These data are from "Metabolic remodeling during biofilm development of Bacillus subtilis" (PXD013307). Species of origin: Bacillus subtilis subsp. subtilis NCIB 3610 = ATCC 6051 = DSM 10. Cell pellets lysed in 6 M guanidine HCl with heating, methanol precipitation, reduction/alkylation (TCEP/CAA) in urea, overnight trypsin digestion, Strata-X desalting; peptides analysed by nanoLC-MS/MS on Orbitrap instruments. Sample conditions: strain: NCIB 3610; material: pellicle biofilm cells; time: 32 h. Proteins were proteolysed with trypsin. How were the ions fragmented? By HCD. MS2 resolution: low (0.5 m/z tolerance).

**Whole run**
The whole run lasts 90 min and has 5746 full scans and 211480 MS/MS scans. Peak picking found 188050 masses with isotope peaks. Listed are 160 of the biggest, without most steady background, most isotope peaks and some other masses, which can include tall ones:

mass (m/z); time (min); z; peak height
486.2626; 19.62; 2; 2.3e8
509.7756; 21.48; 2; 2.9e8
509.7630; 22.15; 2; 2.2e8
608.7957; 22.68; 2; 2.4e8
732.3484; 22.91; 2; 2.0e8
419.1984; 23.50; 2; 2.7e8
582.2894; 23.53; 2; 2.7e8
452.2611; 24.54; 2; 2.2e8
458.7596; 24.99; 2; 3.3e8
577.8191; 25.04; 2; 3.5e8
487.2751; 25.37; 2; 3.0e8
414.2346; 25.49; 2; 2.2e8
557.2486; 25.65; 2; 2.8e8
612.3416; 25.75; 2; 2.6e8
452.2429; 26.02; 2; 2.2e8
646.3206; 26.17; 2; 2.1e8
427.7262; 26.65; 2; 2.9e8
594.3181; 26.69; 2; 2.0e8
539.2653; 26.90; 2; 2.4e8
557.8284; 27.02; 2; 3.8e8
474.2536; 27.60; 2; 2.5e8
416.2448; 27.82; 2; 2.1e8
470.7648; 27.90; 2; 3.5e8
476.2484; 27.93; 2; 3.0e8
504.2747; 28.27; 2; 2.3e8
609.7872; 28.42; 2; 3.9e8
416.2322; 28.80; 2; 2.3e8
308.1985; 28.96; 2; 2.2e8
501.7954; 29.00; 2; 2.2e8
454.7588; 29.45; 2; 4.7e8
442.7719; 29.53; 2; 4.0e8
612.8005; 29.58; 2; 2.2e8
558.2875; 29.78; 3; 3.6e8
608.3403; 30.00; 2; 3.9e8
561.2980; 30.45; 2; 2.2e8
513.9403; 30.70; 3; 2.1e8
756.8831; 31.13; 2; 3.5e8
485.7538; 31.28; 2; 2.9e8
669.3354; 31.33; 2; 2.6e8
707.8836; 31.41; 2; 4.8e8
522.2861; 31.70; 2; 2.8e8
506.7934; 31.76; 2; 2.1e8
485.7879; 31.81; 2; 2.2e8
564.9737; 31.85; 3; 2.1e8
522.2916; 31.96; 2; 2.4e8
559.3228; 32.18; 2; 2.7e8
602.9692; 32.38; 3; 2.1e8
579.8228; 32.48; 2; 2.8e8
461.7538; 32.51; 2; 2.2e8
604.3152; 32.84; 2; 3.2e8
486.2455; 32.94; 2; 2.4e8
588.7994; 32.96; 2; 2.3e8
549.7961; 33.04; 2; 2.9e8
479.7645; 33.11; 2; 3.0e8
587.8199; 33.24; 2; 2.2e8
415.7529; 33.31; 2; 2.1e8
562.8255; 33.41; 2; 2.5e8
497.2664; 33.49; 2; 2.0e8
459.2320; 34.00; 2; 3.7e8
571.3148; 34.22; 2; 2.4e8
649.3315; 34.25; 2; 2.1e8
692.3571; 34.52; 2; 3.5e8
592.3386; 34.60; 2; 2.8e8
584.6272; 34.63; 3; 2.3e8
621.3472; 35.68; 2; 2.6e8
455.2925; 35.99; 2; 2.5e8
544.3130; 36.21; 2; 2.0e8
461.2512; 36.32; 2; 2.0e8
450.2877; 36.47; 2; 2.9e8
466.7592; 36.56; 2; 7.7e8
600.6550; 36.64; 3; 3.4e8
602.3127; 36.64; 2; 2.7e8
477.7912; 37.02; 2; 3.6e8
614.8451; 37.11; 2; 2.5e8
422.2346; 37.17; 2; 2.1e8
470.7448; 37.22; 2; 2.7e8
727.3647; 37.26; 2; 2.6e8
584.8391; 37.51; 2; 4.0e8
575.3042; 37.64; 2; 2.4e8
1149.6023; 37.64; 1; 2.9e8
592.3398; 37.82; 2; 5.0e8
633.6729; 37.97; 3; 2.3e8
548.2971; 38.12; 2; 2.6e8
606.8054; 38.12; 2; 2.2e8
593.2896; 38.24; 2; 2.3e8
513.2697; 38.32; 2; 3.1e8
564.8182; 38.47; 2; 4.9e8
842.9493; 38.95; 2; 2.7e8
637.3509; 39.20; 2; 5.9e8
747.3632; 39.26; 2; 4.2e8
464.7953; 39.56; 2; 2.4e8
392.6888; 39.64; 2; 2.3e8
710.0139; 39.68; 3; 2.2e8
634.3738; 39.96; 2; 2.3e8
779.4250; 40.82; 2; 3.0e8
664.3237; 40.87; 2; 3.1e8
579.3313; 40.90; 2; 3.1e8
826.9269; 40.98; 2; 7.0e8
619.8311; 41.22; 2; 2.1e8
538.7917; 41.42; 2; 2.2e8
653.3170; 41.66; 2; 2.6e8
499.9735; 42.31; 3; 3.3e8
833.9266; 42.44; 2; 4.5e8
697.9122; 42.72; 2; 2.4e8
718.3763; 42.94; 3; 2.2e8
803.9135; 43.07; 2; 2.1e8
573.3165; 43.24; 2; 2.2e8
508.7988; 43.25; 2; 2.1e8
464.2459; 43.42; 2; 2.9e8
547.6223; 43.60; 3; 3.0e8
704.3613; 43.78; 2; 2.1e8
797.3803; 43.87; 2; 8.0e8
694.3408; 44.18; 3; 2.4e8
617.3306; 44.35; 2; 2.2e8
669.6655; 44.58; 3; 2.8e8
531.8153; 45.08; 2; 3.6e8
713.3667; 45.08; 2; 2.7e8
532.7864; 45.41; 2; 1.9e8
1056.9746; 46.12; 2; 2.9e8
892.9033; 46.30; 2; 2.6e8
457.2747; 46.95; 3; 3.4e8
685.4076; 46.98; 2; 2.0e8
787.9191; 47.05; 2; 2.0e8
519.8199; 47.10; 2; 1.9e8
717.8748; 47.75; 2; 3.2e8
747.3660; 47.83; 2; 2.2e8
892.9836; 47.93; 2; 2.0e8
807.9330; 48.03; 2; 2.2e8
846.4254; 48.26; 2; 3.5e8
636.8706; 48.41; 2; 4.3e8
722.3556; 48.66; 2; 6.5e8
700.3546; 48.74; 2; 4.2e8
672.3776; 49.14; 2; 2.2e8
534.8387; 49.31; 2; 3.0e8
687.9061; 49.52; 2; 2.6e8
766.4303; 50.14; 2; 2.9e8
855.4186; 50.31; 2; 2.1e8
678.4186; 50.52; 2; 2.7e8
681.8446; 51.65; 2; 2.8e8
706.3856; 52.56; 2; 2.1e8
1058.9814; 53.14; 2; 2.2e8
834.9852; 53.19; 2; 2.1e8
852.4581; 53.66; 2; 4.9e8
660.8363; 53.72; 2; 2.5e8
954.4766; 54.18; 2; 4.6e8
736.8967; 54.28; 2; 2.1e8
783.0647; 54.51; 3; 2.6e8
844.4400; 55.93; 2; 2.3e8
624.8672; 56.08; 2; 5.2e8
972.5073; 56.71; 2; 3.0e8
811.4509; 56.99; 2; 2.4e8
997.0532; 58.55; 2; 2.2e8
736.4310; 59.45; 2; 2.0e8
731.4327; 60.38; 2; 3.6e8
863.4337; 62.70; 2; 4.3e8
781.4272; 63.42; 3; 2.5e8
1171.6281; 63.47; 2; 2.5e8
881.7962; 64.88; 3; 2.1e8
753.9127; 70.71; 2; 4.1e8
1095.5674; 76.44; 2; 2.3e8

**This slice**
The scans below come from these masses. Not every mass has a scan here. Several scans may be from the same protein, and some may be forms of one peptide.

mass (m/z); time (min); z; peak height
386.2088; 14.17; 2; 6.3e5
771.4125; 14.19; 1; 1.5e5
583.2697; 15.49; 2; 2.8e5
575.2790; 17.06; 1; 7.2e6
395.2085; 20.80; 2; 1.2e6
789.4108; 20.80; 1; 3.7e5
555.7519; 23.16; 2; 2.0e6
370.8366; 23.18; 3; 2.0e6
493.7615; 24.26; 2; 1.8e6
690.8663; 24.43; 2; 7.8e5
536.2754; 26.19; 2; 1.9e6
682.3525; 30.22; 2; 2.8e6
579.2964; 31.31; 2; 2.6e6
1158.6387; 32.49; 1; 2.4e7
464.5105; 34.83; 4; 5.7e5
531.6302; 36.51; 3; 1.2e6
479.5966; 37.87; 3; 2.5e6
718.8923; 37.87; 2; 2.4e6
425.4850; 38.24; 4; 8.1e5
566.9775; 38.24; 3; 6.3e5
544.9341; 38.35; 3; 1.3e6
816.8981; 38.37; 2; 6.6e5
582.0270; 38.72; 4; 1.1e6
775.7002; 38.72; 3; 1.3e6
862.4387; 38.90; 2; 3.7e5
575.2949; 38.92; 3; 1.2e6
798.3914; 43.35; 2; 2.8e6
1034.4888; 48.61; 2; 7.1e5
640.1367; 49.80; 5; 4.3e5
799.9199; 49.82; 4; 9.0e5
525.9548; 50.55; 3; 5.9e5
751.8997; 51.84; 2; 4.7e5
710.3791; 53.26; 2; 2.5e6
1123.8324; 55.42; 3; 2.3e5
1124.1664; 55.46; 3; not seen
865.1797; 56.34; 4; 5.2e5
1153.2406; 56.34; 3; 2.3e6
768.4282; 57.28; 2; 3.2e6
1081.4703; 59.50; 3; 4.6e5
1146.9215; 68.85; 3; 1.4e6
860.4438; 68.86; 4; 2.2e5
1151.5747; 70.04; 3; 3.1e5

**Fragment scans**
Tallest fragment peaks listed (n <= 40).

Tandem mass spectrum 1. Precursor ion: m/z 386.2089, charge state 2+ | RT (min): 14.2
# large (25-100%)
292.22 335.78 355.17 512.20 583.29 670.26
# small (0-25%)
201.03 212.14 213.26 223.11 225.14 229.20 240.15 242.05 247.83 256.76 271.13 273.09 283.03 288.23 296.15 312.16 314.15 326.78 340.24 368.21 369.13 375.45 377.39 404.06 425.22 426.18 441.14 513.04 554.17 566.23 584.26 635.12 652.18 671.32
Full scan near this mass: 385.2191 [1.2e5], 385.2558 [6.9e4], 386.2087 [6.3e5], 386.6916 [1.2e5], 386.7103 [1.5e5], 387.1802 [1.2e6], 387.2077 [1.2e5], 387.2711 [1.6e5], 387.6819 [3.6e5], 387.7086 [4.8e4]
Match: TSASHLR [0.99]
Protein: Uncharacterized N-acetyltransferase YsnE (ysnE, P94562)
Ion assignments: {"242.05": "b3-H2O", "256.76": "y4^2", "271.13": "y2-NH3", "288.23": "y2", "292.22": "y5^2", "326.78": "y6-H2O^2", "335.78": "y6^2", "377.39": "prec-H2O^2", "425.22": "y3", "426.18": "y3 isotope", "512.20": "y4", "513.04": "y4 isotope", "566.23": "y5-NH3", "583.29": "y5", "584.26": "y5 isotope", "670.26": "y6", "671.32": "y6 isotope"}

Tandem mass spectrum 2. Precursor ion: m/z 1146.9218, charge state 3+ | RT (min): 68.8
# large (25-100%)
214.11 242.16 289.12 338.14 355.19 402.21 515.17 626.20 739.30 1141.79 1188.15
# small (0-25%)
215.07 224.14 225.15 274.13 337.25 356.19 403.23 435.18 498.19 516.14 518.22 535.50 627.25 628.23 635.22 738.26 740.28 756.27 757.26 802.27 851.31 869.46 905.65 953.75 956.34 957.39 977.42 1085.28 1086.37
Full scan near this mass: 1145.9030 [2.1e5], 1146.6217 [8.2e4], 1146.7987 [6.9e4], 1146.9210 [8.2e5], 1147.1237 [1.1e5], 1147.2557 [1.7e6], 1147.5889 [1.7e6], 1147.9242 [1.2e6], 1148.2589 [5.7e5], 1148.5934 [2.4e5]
Match: QILC[Carbamidomethyl]QLLPVSYAFHSSLIDPAESAYAEFLR [0.90]
Protein: Polyketide biosynthesis acyltransferase homolog PksD (pksD, O34877)
Ion assignments: {"214.11": "a2", "224.14": "b2-H2O", "242.16": "b2", "337.25": "b3-H2O", "338.14": "b3-NH3", "355.19": "b3", "356.19": "b3 isotope", "435.18": "y3", "498.19": "b4-NH3", "515.17": "b4", "516.14": "b4 isotope", "635.22": "y5", "738.26": "b6-H2O", "739.30": "b6-NH3", "740.28": "b6-NH3 isotope", "756.27": "b6", "869.46": "y7 or b7", "953.75": "y17^2", "956.34": "y8", "957.39": "y8 isotope", "1141.79": "b20^2"}

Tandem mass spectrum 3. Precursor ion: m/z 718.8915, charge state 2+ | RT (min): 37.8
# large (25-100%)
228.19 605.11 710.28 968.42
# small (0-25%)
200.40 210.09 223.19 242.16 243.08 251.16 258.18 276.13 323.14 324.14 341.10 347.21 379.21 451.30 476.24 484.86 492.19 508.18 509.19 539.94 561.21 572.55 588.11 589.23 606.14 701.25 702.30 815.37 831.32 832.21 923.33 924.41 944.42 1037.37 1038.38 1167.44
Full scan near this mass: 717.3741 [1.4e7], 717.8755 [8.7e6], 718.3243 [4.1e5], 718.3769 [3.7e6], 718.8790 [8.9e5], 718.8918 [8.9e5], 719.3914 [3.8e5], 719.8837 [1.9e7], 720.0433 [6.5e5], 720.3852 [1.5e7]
Match: QVLQHIIEEAEK [0.99]
Protein: Uncharacterized N-acetyltransferase YsnE (ysnE, P94562)
Ion assignments: {"210.09": "b2-H2O", "228.19": "b2", "276.13": "y2", "323.14": "b3-H2O", "324.14": "b3-NH3", "341.10": "b3", "347.21": "y3", "451.30": "b4-H2O", "476.24": "y4", "484.86": "y8^2", "588.11": "b5-H2O or y5-NH3", "589.23": "b5-NH3", "605.11": "y5", "701.25": "b6-H2O or y6-NH3", "702.30": "b6-NH3", "710.28": "prec-H2O^2", "815.37": "b7-NH3", "831.32": "y7", "832.21": "y7 isotope", "944.42": "b8-NH3", "968.42": "y8"}

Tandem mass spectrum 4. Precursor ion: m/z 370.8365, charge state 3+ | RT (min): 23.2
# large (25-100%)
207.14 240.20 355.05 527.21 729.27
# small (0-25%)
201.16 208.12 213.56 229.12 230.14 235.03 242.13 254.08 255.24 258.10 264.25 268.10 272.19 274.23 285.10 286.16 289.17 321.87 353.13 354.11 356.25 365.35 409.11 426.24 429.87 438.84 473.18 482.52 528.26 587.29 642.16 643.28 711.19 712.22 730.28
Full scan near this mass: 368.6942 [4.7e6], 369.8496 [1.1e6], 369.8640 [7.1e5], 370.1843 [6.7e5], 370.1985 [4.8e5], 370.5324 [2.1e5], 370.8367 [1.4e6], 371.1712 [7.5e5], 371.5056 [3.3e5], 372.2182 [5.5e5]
Match: FSFSDTHNR [0.99]
Protein: Oxalate decarboxylase OxdC (oxdC, O34714)
Ion assignments: {"207.14": "a2", "213.56": "y3^2", "235.03": "b2", "264.25": "y4^2", "289.17": "y2", "321.87": "y5^2 or y8^3", "365.35": "y6^2", "409.11": "y3-NH3", "426.24": "y3", "438.84": "y7^2", "473.18": "y8-H2O^2", "482.52": "y8^2", "527.21": "y4", "528.26": "y4 isotope", "642.16": "y5", "643.28": "y5 isotope", "712.22": "y6-NH3", "729.27": "y6", "730.28": "y6 isotope"}

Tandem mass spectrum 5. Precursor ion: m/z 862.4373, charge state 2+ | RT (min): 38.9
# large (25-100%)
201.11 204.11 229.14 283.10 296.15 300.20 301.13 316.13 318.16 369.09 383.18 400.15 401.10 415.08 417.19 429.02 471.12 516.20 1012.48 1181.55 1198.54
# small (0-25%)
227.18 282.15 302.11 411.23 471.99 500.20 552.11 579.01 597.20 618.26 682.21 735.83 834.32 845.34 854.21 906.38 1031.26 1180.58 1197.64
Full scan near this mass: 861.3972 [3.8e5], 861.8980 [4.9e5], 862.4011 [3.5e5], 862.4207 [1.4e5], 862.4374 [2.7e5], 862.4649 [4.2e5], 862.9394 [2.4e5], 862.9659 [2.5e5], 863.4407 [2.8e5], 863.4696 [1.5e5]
Match: LSLETGSMASFEPARK [0.90]
Protein: Uncharacterized N-acetyltransferase YsnE (ysnE, P94562)
Ion assignments: {"201.11": "b2", "296.15": "b3-H2O", "471.12": "y4", "834.32": "y7", "1180.58": "y11"}

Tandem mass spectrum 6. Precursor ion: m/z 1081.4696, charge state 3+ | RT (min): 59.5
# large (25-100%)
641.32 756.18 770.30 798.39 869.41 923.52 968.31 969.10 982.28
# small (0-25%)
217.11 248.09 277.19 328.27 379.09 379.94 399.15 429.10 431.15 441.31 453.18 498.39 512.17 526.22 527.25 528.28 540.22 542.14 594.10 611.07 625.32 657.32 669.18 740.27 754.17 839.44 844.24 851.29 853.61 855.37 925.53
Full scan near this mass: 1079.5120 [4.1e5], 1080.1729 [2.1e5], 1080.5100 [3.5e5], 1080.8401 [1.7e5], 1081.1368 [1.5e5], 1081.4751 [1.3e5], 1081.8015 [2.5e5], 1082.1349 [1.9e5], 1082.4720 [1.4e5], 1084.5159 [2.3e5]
Match: LYESFGFQYC[Carbamidomethyl]EPFADYGEDPNSVFMTK as its M+1 isotope [0.90]
Protein: Uncharacterized N-acetyltransferase YsnE (ysnE, P94562)
Ion assignments: {"248.09": "y2", "277.19": "b2", "379.09": "y3", "526.22": "y4", "625.32": "y5", "844.24": "b7", "923.52": "y8"}

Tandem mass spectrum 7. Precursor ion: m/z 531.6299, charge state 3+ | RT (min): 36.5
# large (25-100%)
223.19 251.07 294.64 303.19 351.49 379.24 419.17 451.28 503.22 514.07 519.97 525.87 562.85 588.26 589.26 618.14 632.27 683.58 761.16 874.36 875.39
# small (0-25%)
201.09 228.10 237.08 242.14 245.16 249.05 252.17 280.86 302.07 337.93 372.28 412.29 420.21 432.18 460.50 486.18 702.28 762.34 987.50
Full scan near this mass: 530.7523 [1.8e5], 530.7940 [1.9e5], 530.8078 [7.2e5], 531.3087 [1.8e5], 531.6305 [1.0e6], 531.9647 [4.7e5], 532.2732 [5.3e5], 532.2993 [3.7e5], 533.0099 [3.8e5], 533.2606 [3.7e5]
Against scan 3, the neutral mass is about 156.10 Da heavier. Shared peaks include scan 3's b2. Shifted by that mass, divided by the ion's charge: that scan's y2 to 432.18 (y3 here), y3 to 503.22 (y4 here), y4 to 632.27 (y5 here), y7 to 987.50 (y8 here), y8^2 to 562.85 (y9^2 here).
Match: QVLQHIIEEAEKR [0.99]
Protein: Uncharacterized N-acetyltransferase YsnE (ysnE, P94562)
Ion assignments: {"228.10": "b2", "303.19": "y2", "372.28": "y6-H2O^2", "432.18": "y3", "486.18": "y4-NH3", "503.22": "y4", "525.87": "prec-H2O^3", "562.85": "y9^2", "588.26": "b5-H2O", "632.27": "y5", "683.58": "y11^2", "874.36": "y7", "875.39": "y7 isotope", "987.50": "y8"}

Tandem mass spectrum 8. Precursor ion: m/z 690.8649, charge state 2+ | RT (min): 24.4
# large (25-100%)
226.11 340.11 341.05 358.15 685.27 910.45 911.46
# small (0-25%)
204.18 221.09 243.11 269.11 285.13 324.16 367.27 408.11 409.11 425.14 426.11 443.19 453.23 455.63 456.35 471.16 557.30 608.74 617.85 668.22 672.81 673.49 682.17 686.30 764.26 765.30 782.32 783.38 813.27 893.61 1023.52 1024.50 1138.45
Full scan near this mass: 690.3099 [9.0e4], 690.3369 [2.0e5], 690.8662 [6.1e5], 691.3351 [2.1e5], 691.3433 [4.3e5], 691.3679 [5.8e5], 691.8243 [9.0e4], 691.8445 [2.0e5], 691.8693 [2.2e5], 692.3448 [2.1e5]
Match: QNDIPQPIRGDK [0.99]
Protein: Oxalate decarboxylase OxdC (oxdC, O34714)
Ion assignments: {"226.11": "b2-NH3", "243.11": "b2", "340.11": "b3-H2O", "341.05": "b3-NH3", "358.15": "b3", "443.19": "a4", "453.23": "b4-H2O", "455.63": "y8^2", "471.16": "b4", "685.27": "y6", "686.30": "y6 isotope", "813.27": "y7", "910.45": "y8", "911.46": "y8 isotope", "1023.52": "y9", "1024.50": "y9 isotope", "1138.45": "y10"}

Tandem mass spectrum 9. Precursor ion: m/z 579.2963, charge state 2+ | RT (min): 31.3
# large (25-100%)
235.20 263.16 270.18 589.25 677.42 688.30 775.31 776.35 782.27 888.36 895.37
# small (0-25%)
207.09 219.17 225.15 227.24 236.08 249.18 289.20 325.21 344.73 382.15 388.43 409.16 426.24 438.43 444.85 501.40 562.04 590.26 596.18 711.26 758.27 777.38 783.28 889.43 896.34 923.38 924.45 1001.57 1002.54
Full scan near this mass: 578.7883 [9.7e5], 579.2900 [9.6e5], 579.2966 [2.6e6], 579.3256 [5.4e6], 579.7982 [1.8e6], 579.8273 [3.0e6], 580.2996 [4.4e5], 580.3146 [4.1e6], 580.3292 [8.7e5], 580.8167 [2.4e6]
Match: VYIADSTNFK [0.90]
Protein: Oxalate decarboxylase OxdC (oxdC, O34714)
Ion assignments: {"235.20": "a2", "263.16": "b2", "596.18": "y5", "711.26": "y6", "782.27": "y7", "783.28": "y7 isotope", "895.37": "y8", "896.34": "y8 isotope"}

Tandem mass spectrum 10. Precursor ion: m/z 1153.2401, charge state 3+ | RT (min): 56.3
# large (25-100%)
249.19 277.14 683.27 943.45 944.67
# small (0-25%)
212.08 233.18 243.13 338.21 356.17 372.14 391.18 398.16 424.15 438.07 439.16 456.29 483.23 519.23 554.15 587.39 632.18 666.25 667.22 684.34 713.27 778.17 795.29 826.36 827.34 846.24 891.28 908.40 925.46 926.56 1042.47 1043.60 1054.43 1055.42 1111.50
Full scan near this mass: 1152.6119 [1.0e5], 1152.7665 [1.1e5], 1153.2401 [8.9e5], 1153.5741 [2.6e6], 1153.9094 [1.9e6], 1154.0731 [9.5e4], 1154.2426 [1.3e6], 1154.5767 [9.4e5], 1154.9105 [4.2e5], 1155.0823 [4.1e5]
Match: YIFENQLPGSLKDDIVEGPNGEVPYPFTYR [0.90]
Protein: Oxalate decarboxylase OxdC (oxdC, O34714)
Ion assignments: {"249.19": "a2", "277.14": "b2", "338.21": "y2", "398.16": "b6^2", "424.15": "b3", "439.16": "y3", "666.25": "y5-NH3", "683.27": "y5", "684.34": "y5 isotope", "795.29": "b6", "846.24": "y6", "891.28": "b7-NH3", "908.40": "b7", "943.45": "y7", "1042.47": "y8", "1043.60": "y8 isotope"}

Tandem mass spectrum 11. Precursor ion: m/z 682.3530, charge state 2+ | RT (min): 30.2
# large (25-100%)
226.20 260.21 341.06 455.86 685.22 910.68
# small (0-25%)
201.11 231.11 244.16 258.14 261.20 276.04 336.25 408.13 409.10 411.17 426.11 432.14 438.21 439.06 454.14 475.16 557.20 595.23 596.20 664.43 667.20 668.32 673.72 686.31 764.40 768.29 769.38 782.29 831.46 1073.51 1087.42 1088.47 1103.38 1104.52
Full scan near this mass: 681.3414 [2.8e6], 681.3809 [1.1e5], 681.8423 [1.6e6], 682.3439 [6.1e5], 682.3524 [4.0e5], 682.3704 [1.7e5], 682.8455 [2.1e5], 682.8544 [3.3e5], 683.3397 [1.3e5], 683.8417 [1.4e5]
Relative to scan 8, the neutral mass is about 17.02 Da lighter. The peaks in common include scan 8's y6, y8 and y8^2. Shifted by that mass: scan 8's b2 to 226.20, b3 to 341.06, b4 to 454.14.
Match: [Gln->pyro-Glu]-QNDIPQPIRGDK [0.90]
Protein: Oxalate decarboxylase OxdC (oxdC, O34714)
Ion assignments: {"226.20": "b2", "244.16": "y2-H2O", "341.06": "b3", "426.11": "a4", "454.14": "b4", "455.86": "y8^2", "475.16": "y4", "668.32": "y6-NH3", "673.72": "prec-H2O^2", "685.22": "y6", "686.31": "y6 isotope", "910.68": "y8"}

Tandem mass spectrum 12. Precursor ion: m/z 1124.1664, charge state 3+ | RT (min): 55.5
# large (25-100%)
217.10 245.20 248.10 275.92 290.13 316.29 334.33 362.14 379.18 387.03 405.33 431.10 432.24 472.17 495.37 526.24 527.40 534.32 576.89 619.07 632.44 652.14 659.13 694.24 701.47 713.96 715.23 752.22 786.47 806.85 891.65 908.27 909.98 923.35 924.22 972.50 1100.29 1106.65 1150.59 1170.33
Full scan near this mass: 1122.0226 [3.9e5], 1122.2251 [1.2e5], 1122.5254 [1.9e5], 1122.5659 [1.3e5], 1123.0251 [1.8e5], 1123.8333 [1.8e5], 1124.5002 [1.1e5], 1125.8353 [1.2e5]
Match: KLYESFGFQYC[Carbamidomethyl]EPFADYGEDPNSVFMTK as its M+1 isotope [0.80] or KLYESFGFQYC[Carbamidomethyl]EPFADYGEDPN[Deamidated]SVFMTK [0.10]
The extra dalton could be deamidation or an isotope peak.
Protein: Uncharacterized N-acetyltransferase YsnE (ysnE, P94562)
Ion assignments under the best match: {"248.10": "y2", "362.14": "y3-NH3", "379.18": "y3", "405.33": "b3", "526.24": "y4", "534.32": "b4", "632.44": "b10^2", "752.22": "y13^2", "923.35": "y8", "972.50": "b8"}

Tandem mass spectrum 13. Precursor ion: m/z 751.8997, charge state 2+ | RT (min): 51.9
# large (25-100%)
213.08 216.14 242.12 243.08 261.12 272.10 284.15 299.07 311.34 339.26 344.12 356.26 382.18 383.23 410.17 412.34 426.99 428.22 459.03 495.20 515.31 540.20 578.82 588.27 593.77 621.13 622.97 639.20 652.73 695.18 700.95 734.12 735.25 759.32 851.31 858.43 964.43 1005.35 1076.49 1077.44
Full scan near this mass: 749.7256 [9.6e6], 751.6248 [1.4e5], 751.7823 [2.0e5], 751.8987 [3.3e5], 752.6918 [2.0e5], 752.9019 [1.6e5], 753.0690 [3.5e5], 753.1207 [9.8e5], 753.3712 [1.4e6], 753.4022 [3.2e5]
Match: no reliable match

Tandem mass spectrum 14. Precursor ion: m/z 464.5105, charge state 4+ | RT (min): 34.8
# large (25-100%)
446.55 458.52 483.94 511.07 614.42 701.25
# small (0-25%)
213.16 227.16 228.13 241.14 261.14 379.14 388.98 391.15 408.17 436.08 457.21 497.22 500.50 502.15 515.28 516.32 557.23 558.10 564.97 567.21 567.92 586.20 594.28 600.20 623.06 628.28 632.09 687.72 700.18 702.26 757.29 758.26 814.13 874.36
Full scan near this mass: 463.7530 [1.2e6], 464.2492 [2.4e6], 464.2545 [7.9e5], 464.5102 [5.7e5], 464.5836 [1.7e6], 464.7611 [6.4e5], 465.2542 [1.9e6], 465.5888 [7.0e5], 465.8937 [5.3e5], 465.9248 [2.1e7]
Match: RIGTSIVEEIYHPGKR [0.99]
Protein: Polyketide biosynthesis acyltransferase homolog PksD (pksD, O34877)
Ion assignments: {"379.14": "y6^2", "457.21": "y4", "497.22": "b5-H2O", "500.50": "y8^2", "515.28": "b5", "516.32": "b5 isotope", "564.97": "y9^2", "567.21": "y15^3", "594.28": "y5", "614.42": "y10^2", "628.28": "b6", "700.18": "b12^2", "757.29": "y6"}

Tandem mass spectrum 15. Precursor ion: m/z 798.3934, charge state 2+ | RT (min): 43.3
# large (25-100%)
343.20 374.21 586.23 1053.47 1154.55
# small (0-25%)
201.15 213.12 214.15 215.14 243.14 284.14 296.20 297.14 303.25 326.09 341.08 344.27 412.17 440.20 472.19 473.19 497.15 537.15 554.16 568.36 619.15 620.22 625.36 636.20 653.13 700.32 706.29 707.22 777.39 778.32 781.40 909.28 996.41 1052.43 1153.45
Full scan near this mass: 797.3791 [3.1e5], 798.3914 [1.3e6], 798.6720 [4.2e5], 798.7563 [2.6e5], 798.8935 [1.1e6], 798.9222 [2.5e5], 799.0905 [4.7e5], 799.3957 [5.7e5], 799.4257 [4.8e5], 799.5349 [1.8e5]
Compared with scan 5, the neutral mass is about 128.09 Da lighter. Recurring here: that scan's b2. Shifted by that mass: that scan's y4 to 343.20 (y3 here), y7 to 706.29 (y6 here), y11 to 1052.43 (y10 here).
Match: LSLETGSMASFEPAR [0.99]
Protein: Uncharacterized N-acetyltransferase YsnE (ysnE, P94562)
Ion assignments: {"201.15": "b2", "296.20": "b3-H2O", "326.09": "y3-NH3", "343.20": "y3", "472.19": "y4", "568.36": "y11-H2O^2", "706.29": "y6", "777.39": "y7", "1052.43": "y10", "1153.45": "y11"}

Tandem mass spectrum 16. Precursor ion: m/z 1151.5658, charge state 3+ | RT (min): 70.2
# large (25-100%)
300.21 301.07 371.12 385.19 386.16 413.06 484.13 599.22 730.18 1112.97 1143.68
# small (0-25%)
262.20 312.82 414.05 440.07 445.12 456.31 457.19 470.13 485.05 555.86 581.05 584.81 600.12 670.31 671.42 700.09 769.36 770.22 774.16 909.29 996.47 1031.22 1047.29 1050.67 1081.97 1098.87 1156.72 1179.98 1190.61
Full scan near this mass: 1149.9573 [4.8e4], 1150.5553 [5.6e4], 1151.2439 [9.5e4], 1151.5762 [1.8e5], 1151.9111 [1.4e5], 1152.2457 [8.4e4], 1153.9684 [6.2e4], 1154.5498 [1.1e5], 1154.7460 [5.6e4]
Match: no peptide assigned

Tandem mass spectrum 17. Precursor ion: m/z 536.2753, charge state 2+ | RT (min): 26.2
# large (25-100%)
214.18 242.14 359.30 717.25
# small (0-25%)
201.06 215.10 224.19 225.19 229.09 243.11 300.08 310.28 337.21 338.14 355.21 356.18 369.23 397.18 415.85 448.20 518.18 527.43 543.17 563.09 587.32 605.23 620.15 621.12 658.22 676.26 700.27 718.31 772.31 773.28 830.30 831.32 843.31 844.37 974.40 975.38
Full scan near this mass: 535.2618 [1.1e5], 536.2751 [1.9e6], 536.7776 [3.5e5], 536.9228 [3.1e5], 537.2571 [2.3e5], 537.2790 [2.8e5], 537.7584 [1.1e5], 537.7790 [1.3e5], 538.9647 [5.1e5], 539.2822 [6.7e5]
Match: QLIPGDSADR [0.99]
Protein: Polyketide biosynthesis acyltransferase homolog PksD (pksD, O34877)
Ion assignments: {"214.18": "a2", "224.19": "b2-H2O", "242.14": "b2", "337.21": "b3-H2O", "355.21": "b3", "356.18": "b3 isotope", "359.30": "y7^2", "415.85": "y8^2", "448.20": "y4", "527.43": "prec-H2O^2", "563.09": "y5", "620.15": "y6", "621.12": "y6 isotope", "700.27": "y7-NH3", "717.25": "y7", "718.31": "y7 isotope", "830.30": "y8", "831.32": "y8 isotope"}

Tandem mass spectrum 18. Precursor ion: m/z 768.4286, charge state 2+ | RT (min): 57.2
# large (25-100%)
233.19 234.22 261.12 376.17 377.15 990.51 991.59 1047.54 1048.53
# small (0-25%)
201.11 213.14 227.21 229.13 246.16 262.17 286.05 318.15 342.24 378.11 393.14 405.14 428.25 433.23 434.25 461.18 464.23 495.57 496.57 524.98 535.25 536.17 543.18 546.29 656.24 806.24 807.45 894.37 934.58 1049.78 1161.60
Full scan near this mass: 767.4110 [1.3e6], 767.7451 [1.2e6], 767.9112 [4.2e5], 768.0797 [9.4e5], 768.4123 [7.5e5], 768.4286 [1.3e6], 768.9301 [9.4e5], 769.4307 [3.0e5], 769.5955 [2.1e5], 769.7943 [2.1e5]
Match: FIDLGPSGTLAAFVK [0.99]
Protein: Polyketide biosynthesis acyltransferase homolog PksD (pksD, O34877)
Ion assignments: {"229.13": "y2-NH3", "233.19": "a2", "246.16": "y2", "261.12": "b2", "376.17": "b3", "393.14": "y3", "461.18": "a4", "464.23": "y4", "535.25": "y5", "546.29": "b5", "990.51": "y10", "1047.54": "y11"}

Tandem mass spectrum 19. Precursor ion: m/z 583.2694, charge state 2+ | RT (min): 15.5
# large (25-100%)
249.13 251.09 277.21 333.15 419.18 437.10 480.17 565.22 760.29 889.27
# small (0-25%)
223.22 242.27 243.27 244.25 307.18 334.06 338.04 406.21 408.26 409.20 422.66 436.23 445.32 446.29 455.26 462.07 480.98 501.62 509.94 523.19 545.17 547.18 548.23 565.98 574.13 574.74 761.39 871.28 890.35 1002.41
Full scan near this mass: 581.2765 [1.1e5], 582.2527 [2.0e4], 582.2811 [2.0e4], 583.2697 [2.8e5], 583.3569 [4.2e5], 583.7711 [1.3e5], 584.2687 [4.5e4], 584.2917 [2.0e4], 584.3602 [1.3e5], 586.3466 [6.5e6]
Match: YLESQHTC[Carbamidomethyl]K [0.99]
Protein: Polyketide biosynthesis acyltransferase homolog PksD (pksD, O34877)
Ion assignments: {"249.13": "a2", "277.21": "b2", "307.18": "y2", "406.21": "b3", "408.26": "y3", "436.23": "y7-H2O^2", "445.32": "y7^2", "545.17": "y4", "574.13": "prec-H2O^2", "760.29": "y6", "761.39": "y6 isotope", "871.28": "y7-H2O", "889.27": "y7", "890.35": "y7 isotope", "1002.41": "y8"}

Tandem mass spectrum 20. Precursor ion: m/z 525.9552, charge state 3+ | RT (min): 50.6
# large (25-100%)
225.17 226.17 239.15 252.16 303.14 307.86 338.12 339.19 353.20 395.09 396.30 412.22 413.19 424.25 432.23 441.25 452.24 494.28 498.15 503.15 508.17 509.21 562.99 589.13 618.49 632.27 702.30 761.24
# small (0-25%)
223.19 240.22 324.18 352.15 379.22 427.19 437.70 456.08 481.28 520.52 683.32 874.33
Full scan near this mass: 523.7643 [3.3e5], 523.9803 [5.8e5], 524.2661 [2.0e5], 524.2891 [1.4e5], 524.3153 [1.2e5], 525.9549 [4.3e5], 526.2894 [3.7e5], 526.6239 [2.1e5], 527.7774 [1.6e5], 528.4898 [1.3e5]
Compared with scan 7, this peptide measures about 17.02 Da lighter. Shared peaks include scan 7's y2, y3, y4, y5, y7, y9^2 and y11^2.
Match: [Gln->pyro-Glu]-QVLQHIIEEAEKR [0.99]
Protein: Uncharacterized N-acetyltransferase YsnE (ysnE, P94562)
Ion assignments: {"252.16": "y4^2", "303.14": "y2", "324.18": "b3", "352.15": "b6^2", "432.23": "y3", "437.70": "y7^2", "452.24": "b4", "456.08": "y11^3", "494.28": "y8^2", "503.15": "y4", "562.99": "y9^2", "589.13": "b5", "632.27": "y5", "683.32": "y11^2", "702.30": "b6", "761.24": "y6", "874.33": "y7"}

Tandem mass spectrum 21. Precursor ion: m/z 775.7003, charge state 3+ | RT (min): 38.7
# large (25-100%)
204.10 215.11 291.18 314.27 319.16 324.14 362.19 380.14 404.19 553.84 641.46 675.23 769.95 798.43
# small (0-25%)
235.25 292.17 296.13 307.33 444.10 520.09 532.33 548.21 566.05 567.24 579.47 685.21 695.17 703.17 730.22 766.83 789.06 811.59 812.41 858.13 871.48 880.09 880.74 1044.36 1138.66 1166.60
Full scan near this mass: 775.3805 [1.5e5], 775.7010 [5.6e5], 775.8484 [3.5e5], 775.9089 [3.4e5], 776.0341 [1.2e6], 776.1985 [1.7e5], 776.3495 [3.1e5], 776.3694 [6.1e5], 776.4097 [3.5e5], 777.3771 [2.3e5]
Match: ELHWHPNTHEWQYYISGK [0.99]
Protein: Oxalate decarboxylase OxdC (oxdC, O34714)
Ion assignments: {"204.10": "y2", "215.11": "a2", "291.18": "y3", "362.19": "b3-H2O", "380.14": "b3", "404.19": "y4", "548.21": "b4-H2O", "567.24": "y5", "641.46": "b10^2 or b14^3", "675.23": "a5", "685.21": "b5-H2O", "695.17": "y16^3", "703.17": "b5", "730.22": "y6", "769.95": "prec-H2O^3", "798.43": "b12^2", "880.09": "b13^2", "880.74": "y14^2", "1044.36": "y8"}

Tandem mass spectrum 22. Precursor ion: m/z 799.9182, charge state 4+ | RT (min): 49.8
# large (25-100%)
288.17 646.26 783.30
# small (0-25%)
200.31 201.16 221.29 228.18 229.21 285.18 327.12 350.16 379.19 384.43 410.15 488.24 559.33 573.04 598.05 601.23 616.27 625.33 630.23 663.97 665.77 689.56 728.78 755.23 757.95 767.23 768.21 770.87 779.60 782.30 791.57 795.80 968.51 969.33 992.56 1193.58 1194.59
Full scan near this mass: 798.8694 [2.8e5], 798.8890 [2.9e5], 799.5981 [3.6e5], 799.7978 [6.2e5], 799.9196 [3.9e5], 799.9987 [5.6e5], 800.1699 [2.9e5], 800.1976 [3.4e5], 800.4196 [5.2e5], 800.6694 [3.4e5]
Match: QVVSLVNEHLHSMTLMSPPESIHALGLEK [0.90]
Protein: Uncharacterized N-acetyltransferase YsnE (ysnE, P94562)
Ion assignments: {"228.18": "b2", "327.12": "b3", "384.43": "y7^2", "559.33": "y5", "630.23": "y6", "646.26": "y12^2", "689.56": "y13^2", "755.23": "y14^2", "767.23": "y7", "768.21": "y7 isotope", "1193.58": "y11", "1194.59": "y11 isotope"}

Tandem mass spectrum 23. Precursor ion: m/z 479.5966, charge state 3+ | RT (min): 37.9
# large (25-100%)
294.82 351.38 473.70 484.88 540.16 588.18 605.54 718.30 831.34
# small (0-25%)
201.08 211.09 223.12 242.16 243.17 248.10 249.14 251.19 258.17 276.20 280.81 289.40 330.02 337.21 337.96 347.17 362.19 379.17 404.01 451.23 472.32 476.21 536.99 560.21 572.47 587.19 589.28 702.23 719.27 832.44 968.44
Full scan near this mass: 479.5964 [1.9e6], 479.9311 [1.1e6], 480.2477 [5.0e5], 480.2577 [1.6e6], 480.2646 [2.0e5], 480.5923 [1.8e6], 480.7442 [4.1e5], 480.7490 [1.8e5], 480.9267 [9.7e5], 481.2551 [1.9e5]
The same neutral mass as scan 3, at another charge and at about the same time. Shared peaks include scan 3's y2, y3, y4, y7, y8 and y8^2.
Match: QVLQHIIEEAEK [0.99]
Protein: Uncharacterized N-acetyltransferase YsnE (ysnE, P94562)
Ion assignments: {"211.09": "b2-NH3", "276.20": "y2", "347.17": "y3", "404.01": "y10^3", "451.23": "b4-H2O", "472.32": "b8-H2O^2", "473.70": "prec-H2O^3", "476.21": "y4", "484.88": "y8^2", "536.99": "b9-H2O^2", "572.47": "b10-H2O^2", "587.19": "y5-H2O", "588.18": "y5-NH3 or b5-H2O", "605.54": "y10^2", "718.30": "y6", "831.34": "y7", "968.44": "y8"}

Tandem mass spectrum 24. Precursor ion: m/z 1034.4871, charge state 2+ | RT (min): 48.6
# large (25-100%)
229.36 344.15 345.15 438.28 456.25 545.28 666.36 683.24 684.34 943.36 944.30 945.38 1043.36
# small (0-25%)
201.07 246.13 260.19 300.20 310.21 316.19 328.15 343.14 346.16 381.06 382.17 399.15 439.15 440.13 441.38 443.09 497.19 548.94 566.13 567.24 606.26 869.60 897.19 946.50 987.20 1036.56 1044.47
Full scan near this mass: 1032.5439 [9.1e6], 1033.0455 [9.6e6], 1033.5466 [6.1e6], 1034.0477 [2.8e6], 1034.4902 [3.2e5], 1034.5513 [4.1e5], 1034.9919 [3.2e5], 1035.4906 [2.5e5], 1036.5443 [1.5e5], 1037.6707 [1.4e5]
Against scan 10, this peptide measures about 1389.74 Da lighter. The peaks in common include scan 10's y3, y5 and y7.
Match: DDIVEGPNGEVPYPFTYR [0.90]
Protein: Oxalate decarboxylase OxdC (oxdC, O34714)
Ion assignments: {"316.19": "a3", "344.15": "b3", "439.15": "y3", "443.09": "b4", "683.24": "y5", "897.19": "b9", "943.36": "y7"}

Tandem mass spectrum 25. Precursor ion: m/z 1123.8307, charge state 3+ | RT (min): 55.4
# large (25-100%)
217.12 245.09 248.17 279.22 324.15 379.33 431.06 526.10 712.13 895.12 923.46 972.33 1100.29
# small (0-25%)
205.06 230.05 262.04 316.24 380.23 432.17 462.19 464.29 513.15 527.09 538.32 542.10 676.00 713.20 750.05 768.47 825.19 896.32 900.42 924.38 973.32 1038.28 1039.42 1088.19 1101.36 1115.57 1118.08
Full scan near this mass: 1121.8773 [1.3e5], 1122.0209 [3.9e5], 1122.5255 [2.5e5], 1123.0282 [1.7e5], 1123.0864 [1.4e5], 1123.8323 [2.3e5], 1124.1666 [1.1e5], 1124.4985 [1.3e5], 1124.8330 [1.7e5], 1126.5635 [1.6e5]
Match: KLYESFGFQYC[Carbamidomethyl]EPFADYGEDPNSVFMTK [0.90]
Protein: Uncharacterized N-acetyltransferase YsnE (ysnE, P94562)
Ion assignments: {"230.05": "y2-H2O", "248.17": "y2", "462.19": "y8^2", "526.10": "y4", "527.09": "y4 isotope", "712.13": "y6 or b11^2", "825.19": "b7 or b13^2", "900.42": "y16-H2O^2", "923.46": "y8", "924.38": "y8 isotope", "972.33": "b8", "973.32": "b8 isotope", "1038.28": "y9", "1039.42": "y9 isotope", "1100.29": "b9", "1101.36": "b9 isotope", "1118.08": "prec-H2O^3"}

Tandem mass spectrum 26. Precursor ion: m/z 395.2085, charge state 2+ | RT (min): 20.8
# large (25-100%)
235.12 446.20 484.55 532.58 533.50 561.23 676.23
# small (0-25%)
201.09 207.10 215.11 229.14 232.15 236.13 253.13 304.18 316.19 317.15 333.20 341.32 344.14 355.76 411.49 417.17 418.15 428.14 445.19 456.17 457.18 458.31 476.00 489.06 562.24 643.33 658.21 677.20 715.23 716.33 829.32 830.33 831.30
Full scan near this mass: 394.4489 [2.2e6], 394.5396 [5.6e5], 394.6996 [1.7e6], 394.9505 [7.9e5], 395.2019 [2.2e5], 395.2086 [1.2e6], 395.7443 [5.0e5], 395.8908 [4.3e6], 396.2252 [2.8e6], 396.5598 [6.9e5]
Match: IDDLTGR [0.90]
Protein: Uncharacterized N-acetyltransferase YsnE (ysnE, P94562)
Ion assignments: {"201.09": "a2", "229.14": "b2", "232.15": "y2", "316.19": "a3 or y3-NH3", "333.20": "y3", "344.14": "b3", "446.20": "y4", "561.23": "y5", "562.24": "y5 isotope", "676.23": "y6", "677.20": "y6 isotope"}

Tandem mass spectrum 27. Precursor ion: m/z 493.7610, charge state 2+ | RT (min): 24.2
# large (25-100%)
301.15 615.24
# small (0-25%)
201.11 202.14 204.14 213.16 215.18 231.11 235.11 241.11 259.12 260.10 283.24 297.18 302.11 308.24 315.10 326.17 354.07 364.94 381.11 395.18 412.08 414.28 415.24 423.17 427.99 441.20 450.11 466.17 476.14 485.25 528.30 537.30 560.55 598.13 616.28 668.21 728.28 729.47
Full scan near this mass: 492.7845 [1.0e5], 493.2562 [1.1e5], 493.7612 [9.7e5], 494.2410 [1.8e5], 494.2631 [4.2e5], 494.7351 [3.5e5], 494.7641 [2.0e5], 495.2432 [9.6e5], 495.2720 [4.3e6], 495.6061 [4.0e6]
Match: EEISNLPGK [0.99]
Protein: Oxalate decarboxylase OxdC (oxdC, O34714)
Ion assignments: {"204.14": "y2", "231.11": "a2", "241.11": "b2-H2O", "259.12": "b2", "283.24": "y3-H2O", "301.15": "y3", "308.24": "y6^2", "354.07": "b3-H2O", "414.28": "y4", "415.24": "y4 isotope", "441.20": "b4-H2O", "528.30": "y5", "615.24": "y6", "616.28": "y6 isotope", "728.28": "y7", "729.47": "y7 isotope"}

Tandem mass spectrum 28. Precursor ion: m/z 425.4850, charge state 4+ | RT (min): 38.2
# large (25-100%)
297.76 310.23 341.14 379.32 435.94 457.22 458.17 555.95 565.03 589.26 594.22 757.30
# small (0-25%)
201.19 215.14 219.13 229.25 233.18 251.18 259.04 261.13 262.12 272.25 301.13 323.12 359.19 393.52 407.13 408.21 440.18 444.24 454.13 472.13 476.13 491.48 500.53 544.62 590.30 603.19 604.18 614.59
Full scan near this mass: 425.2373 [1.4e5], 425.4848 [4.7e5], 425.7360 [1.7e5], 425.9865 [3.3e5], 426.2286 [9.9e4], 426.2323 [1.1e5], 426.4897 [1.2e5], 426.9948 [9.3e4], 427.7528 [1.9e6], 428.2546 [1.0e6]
Compared with scan 14, the neutral mass is about 156.10 Da lighter. Recurring here: that scan's y4, y5, y6, y6^2, y8^2, y9^2 and y10^2. Shifted by that mass: that scan's b5 to 359.19 (b4 here), b6 to 472.13 (b5 here).
Match: IGTSIVEEIYHPGKR [0.99]
Protein: Polyketide biosynthesis acyltransferase homolog PksD (pksD, O34877)
Ion assignments: {"229.25": "y4^2", "272.25": "b3", "297.76": "y5^2", "341.14": "b4-H2O", "359.19": "b4", "379.32": "y6^2", "435.94": "y7^2", "440.18": "y4-NH3", "454.13": "b5-H2O", "457.22": "y4", "458.17": "y4 isotope", "472.13": "b5", "500.53": "y8^2", "565.03": "y9^2", "594.22": "y5", "614.59": "y10^2", "757.30": "y6"}

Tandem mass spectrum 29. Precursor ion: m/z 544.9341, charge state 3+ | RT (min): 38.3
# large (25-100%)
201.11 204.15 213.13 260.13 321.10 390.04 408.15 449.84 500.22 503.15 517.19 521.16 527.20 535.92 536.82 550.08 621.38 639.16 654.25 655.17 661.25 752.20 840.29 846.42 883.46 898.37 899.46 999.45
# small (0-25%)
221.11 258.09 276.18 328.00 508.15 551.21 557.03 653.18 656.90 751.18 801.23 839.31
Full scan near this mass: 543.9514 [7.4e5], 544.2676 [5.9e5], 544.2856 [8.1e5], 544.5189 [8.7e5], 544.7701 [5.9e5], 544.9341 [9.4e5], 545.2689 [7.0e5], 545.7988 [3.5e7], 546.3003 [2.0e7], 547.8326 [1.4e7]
Match: C[Carbamidomethyl]C[Carbamidomethyl]SIITPFHQELK [0.99]
Protein: Polyketide biosynthesis acyltransferase homolog PksD (pksD, O34877)
Ion assignments: {"260.13": "y2", "321.10": "b2", "390.04": "b3-H2O", "408.15": "b3 or b7-H2O^2", "449.84": "y7^2", "500.22": "y8^2", "503.15": "b4-H2O", "517.19": "y4", "521.16": "b4", "557.03": "y9^2", "654.25": "y5", "655.17": "y5 isotope", "656.90": "y11^2", "801.23": "y6", "898.37": "y7", "899.46": "y7 isotope", "999.45": "y8"}

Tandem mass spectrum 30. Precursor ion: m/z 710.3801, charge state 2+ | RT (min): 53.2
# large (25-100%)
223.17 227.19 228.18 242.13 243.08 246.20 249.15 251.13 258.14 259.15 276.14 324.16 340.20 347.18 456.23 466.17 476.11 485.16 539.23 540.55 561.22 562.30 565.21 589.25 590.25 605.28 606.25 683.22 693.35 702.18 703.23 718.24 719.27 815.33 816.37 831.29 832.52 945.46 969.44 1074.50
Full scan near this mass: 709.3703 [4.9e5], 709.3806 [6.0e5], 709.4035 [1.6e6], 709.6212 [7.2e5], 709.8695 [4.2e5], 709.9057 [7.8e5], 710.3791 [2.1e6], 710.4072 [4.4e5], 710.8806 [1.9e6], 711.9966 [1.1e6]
Compared with scan 23, this peptide measures about 17.02 Da lighter. The peaks in common include that scan's y2, y3, y4, y6 and y7.
Match: [Gln->pyro-Glu]-QVLQHIIEEAEK [0.99]
Protein: Uncharacterized N-acetyltransferase YsnE (ysnE, P94562)
Ion assignments: {"276.14": "y2", "324.16": "b3", "347.18": "y3", "476.11": "y4", "589.25": "b5", "605.28": "y5", "606.25": "y5 isotope", "718.24": "y6", "815.33": "b7", "831.29": "y7"}

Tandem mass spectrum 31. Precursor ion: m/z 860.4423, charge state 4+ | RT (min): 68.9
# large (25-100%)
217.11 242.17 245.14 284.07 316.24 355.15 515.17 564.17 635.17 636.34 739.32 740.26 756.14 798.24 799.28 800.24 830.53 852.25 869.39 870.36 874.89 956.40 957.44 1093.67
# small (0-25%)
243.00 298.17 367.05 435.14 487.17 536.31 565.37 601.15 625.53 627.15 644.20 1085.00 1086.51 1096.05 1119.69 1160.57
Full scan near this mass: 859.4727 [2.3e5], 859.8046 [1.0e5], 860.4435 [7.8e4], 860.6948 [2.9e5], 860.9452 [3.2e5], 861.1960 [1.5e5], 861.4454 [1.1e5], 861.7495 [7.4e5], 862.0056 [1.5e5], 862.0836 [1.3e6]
The same neutral mass as scan 2, at another charge and at about the same time. The peaks in common include that scan's b2, b3, b4, y3, y5 and y8.
Match: QILC[Carbamidomethyl]QLLPVSYAFHSSLIDPAESAYAEFLR [0.90]
Protein: Polyketide biosynthesis acyltransferase homolog PksD (pksD, O34877)
Ion assignments: {"242.17": "b2", "355.15": "b3", "435.14": "y3", "487.17": "a4", "515.17": "b4", "564.17": "y4", "627.15": "y11^2", "635.17": "y5", "739.32": "b6-NH3", "798.24": "y6", "869.39": "y7 or b7", "956.40": "y8", "1085.00": "b19-NH3^2 or b19-H2O^2", "1093.67": "b19^2"}

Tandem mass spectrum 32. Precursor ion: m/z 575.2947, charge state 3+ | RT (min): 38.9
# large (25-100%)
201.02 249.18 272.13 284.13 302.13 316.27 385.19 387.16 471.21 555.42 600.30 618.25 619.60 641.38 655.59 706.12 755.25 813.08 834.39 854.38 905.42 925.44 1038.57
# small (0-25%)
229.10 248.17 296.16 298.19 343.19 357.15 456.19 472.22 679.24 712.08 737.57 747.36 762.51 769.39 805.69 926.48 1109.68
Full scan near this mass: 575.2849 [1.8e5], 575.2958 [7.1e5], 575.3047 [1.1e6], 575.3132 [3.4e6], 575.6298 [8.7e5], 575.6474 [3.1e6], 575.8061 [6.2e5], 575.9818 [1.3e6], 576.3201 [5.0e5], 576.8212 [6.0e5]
Same neutral mass as scan 5, at another charge and at about the same time. Recurring here: scan 5's b2, y4 and y7.
Match: LSLETGSMASFEPARK [0.99]
Protein: Uncharacterized N-acetyltransferase YsnE (ysnE, P94562)
Ion assignments: {"201.02": "b2", "296.16": "b3-H2O", "357.15": "y3-NH3", "471.21": "y4", "600.30": "y5", "618.25": "b12-H2O^2", "641.38": "y12^2", "706.12": "y13^2", "747.36": "y6", "762.51": "y14^2", "805.69": "y15^2", "834.39": "y7", "905.42": "y8"}

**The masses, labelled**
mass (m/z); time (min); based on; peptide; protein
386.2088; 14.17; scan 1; TSASHLR; ysnE
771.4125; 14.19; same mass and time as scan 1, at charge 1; TSASHLR; ysnE
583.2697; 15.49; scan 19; YLESQHTC[Carbamidomethyl]K; pksD
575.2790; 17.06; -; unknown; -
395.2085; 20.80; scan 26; IDDLTGR; ysnE
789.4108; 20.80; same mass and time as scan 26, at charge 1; IDDLTGR; ysnE
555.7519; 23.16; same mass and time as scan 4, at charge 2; FSFSDTHNR; oxdC
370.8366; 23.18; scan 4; FSFSDTHNR; oxdC
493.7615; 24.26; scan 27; EEISNLPGK; oxdC
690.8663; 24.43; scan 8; QNDIPQPIRGDK; oxdC
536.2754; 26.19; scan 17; QLIPGDSADR; pksD
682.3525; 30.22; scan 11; [Gln->pyro-Glu]-QNDIPQPIRGDK; oxdC
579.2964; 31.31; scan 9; VYIADSTNFK; oxdC
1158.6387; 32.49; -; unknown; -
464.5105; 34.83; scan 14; RIGTSIVEEIYHPGKR; pksD
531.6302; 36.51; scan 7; QVLQHIIEEAEKR; ysnE
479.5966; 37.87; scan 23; QVLQHIIEEAEK; ysnE
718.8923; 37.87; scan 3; QVLQHIIEEAEK; ysnE
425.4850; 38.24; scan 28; IGTSIVEEIYHPGKR; pksD
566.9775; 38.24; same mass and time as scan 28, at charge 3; IGTSIVEEIYHPGKR; pksD
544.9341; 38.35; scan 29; C[Carbamidomethyl]C[Carbamidomethyl]SIITPFHQELK; pksD
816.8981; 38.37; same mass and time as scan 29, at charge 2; C[Carbamidomethyl]C[Carbamidomethyl]SIITPFHQELK; pksD
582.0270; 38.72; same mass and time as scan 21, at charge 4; ELHWHPNTHEWQYYISGK; oxdC
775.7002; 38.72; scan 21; ELHWHPNTHEWQYYISGK; oxdC
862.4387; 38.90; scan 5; LSLETGSMASFEPARK; ysnE
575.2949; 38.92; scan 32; LSLETGSMASFEPARK; ysnE
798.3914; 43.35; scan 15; LSLETGSMASFEPAR; ysnE
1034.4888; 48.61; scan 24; DDIVEGPNGEVPYPFTYR; oxdC
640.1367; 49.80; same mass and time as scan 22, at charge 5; QVVSLVNEHLHSMTLMSPPESIHALGLEK; ysnE
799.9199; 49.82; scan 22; QVVSLVNEHLHSMTLMSPPESIHALGLEK; ysnE
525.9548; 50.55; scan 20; [Gln->pyro-Glu]-QVLQHIIEEAEKR; ysnE
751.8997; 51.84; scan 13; unknown; -
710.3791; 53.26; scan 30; [Gln->pyro-Glu]-QVLQHIIEEAEK; ysnE
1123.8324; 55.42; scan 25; KLYESFGFQYC[Carbamidomethyl]EPFADYGEDPNSVFMTK; ysnE
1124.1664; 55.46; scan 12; KLYESFGFQYC[Carbamidomethyl]EPFADYGEDPNSVFMTK as its M+1 isotope (uncertain); ysnE
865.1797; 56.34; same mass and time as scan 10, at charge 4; YIFENQLPGSLKDDIVEGPNGEVPYPFTYR; oxdC
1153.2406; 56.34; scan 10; YIFENQLPGSLKDDIVEGPNGEVPYPFTYR; oxdC
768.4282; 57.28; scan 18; FIDLGPSGTLAAFVK; pksD
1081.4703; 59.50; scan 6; LYESFGFQYC[Carbamidomethyl]EPFADYGEDPNSVFMTK as its M+1 isotope; ysnE
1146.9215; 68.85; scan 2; QILC[Carbamidomethyl]QLLPVSYAFHSSLIDPAESAYAEFLR; pksD
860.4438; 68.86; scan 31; QILC[Carbamidomethyl]QLLPVSYAFHSSLIDPAESAYAEFLR; pksD
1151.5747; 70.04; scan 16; unknown; -

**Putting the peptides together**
- Scans 1, 3, 5, 6, 7, 12, 15, 20, 22, 23, 25, 26, 30 and 32: 9 peptides of Uncharacterized N-acetyltransferase YsnE (ysnE, P94562). These scans cover residues 5-40, 78-84, 90-102 and 107-149 of its 151 residues.
- Scans 2, 14, 17, 18, 19, 28, 29 and 31: 7 peptides of Polyketide biosynthesis acyltransferase homolog PksD (pksD, O34877). These scans cover residues 44-59, 188-217 and 261-307 of its 324 residues.
- Scans 4, 8, 9, 10, 11, 21, 24 and 27: 7 peptides of Oxalate decarboxylase OxdC (oxdC, O34714). These scans cover residues 4-15, 50-58, 189-197, 200-229, 243-252 and 271-288 of its 385 residues.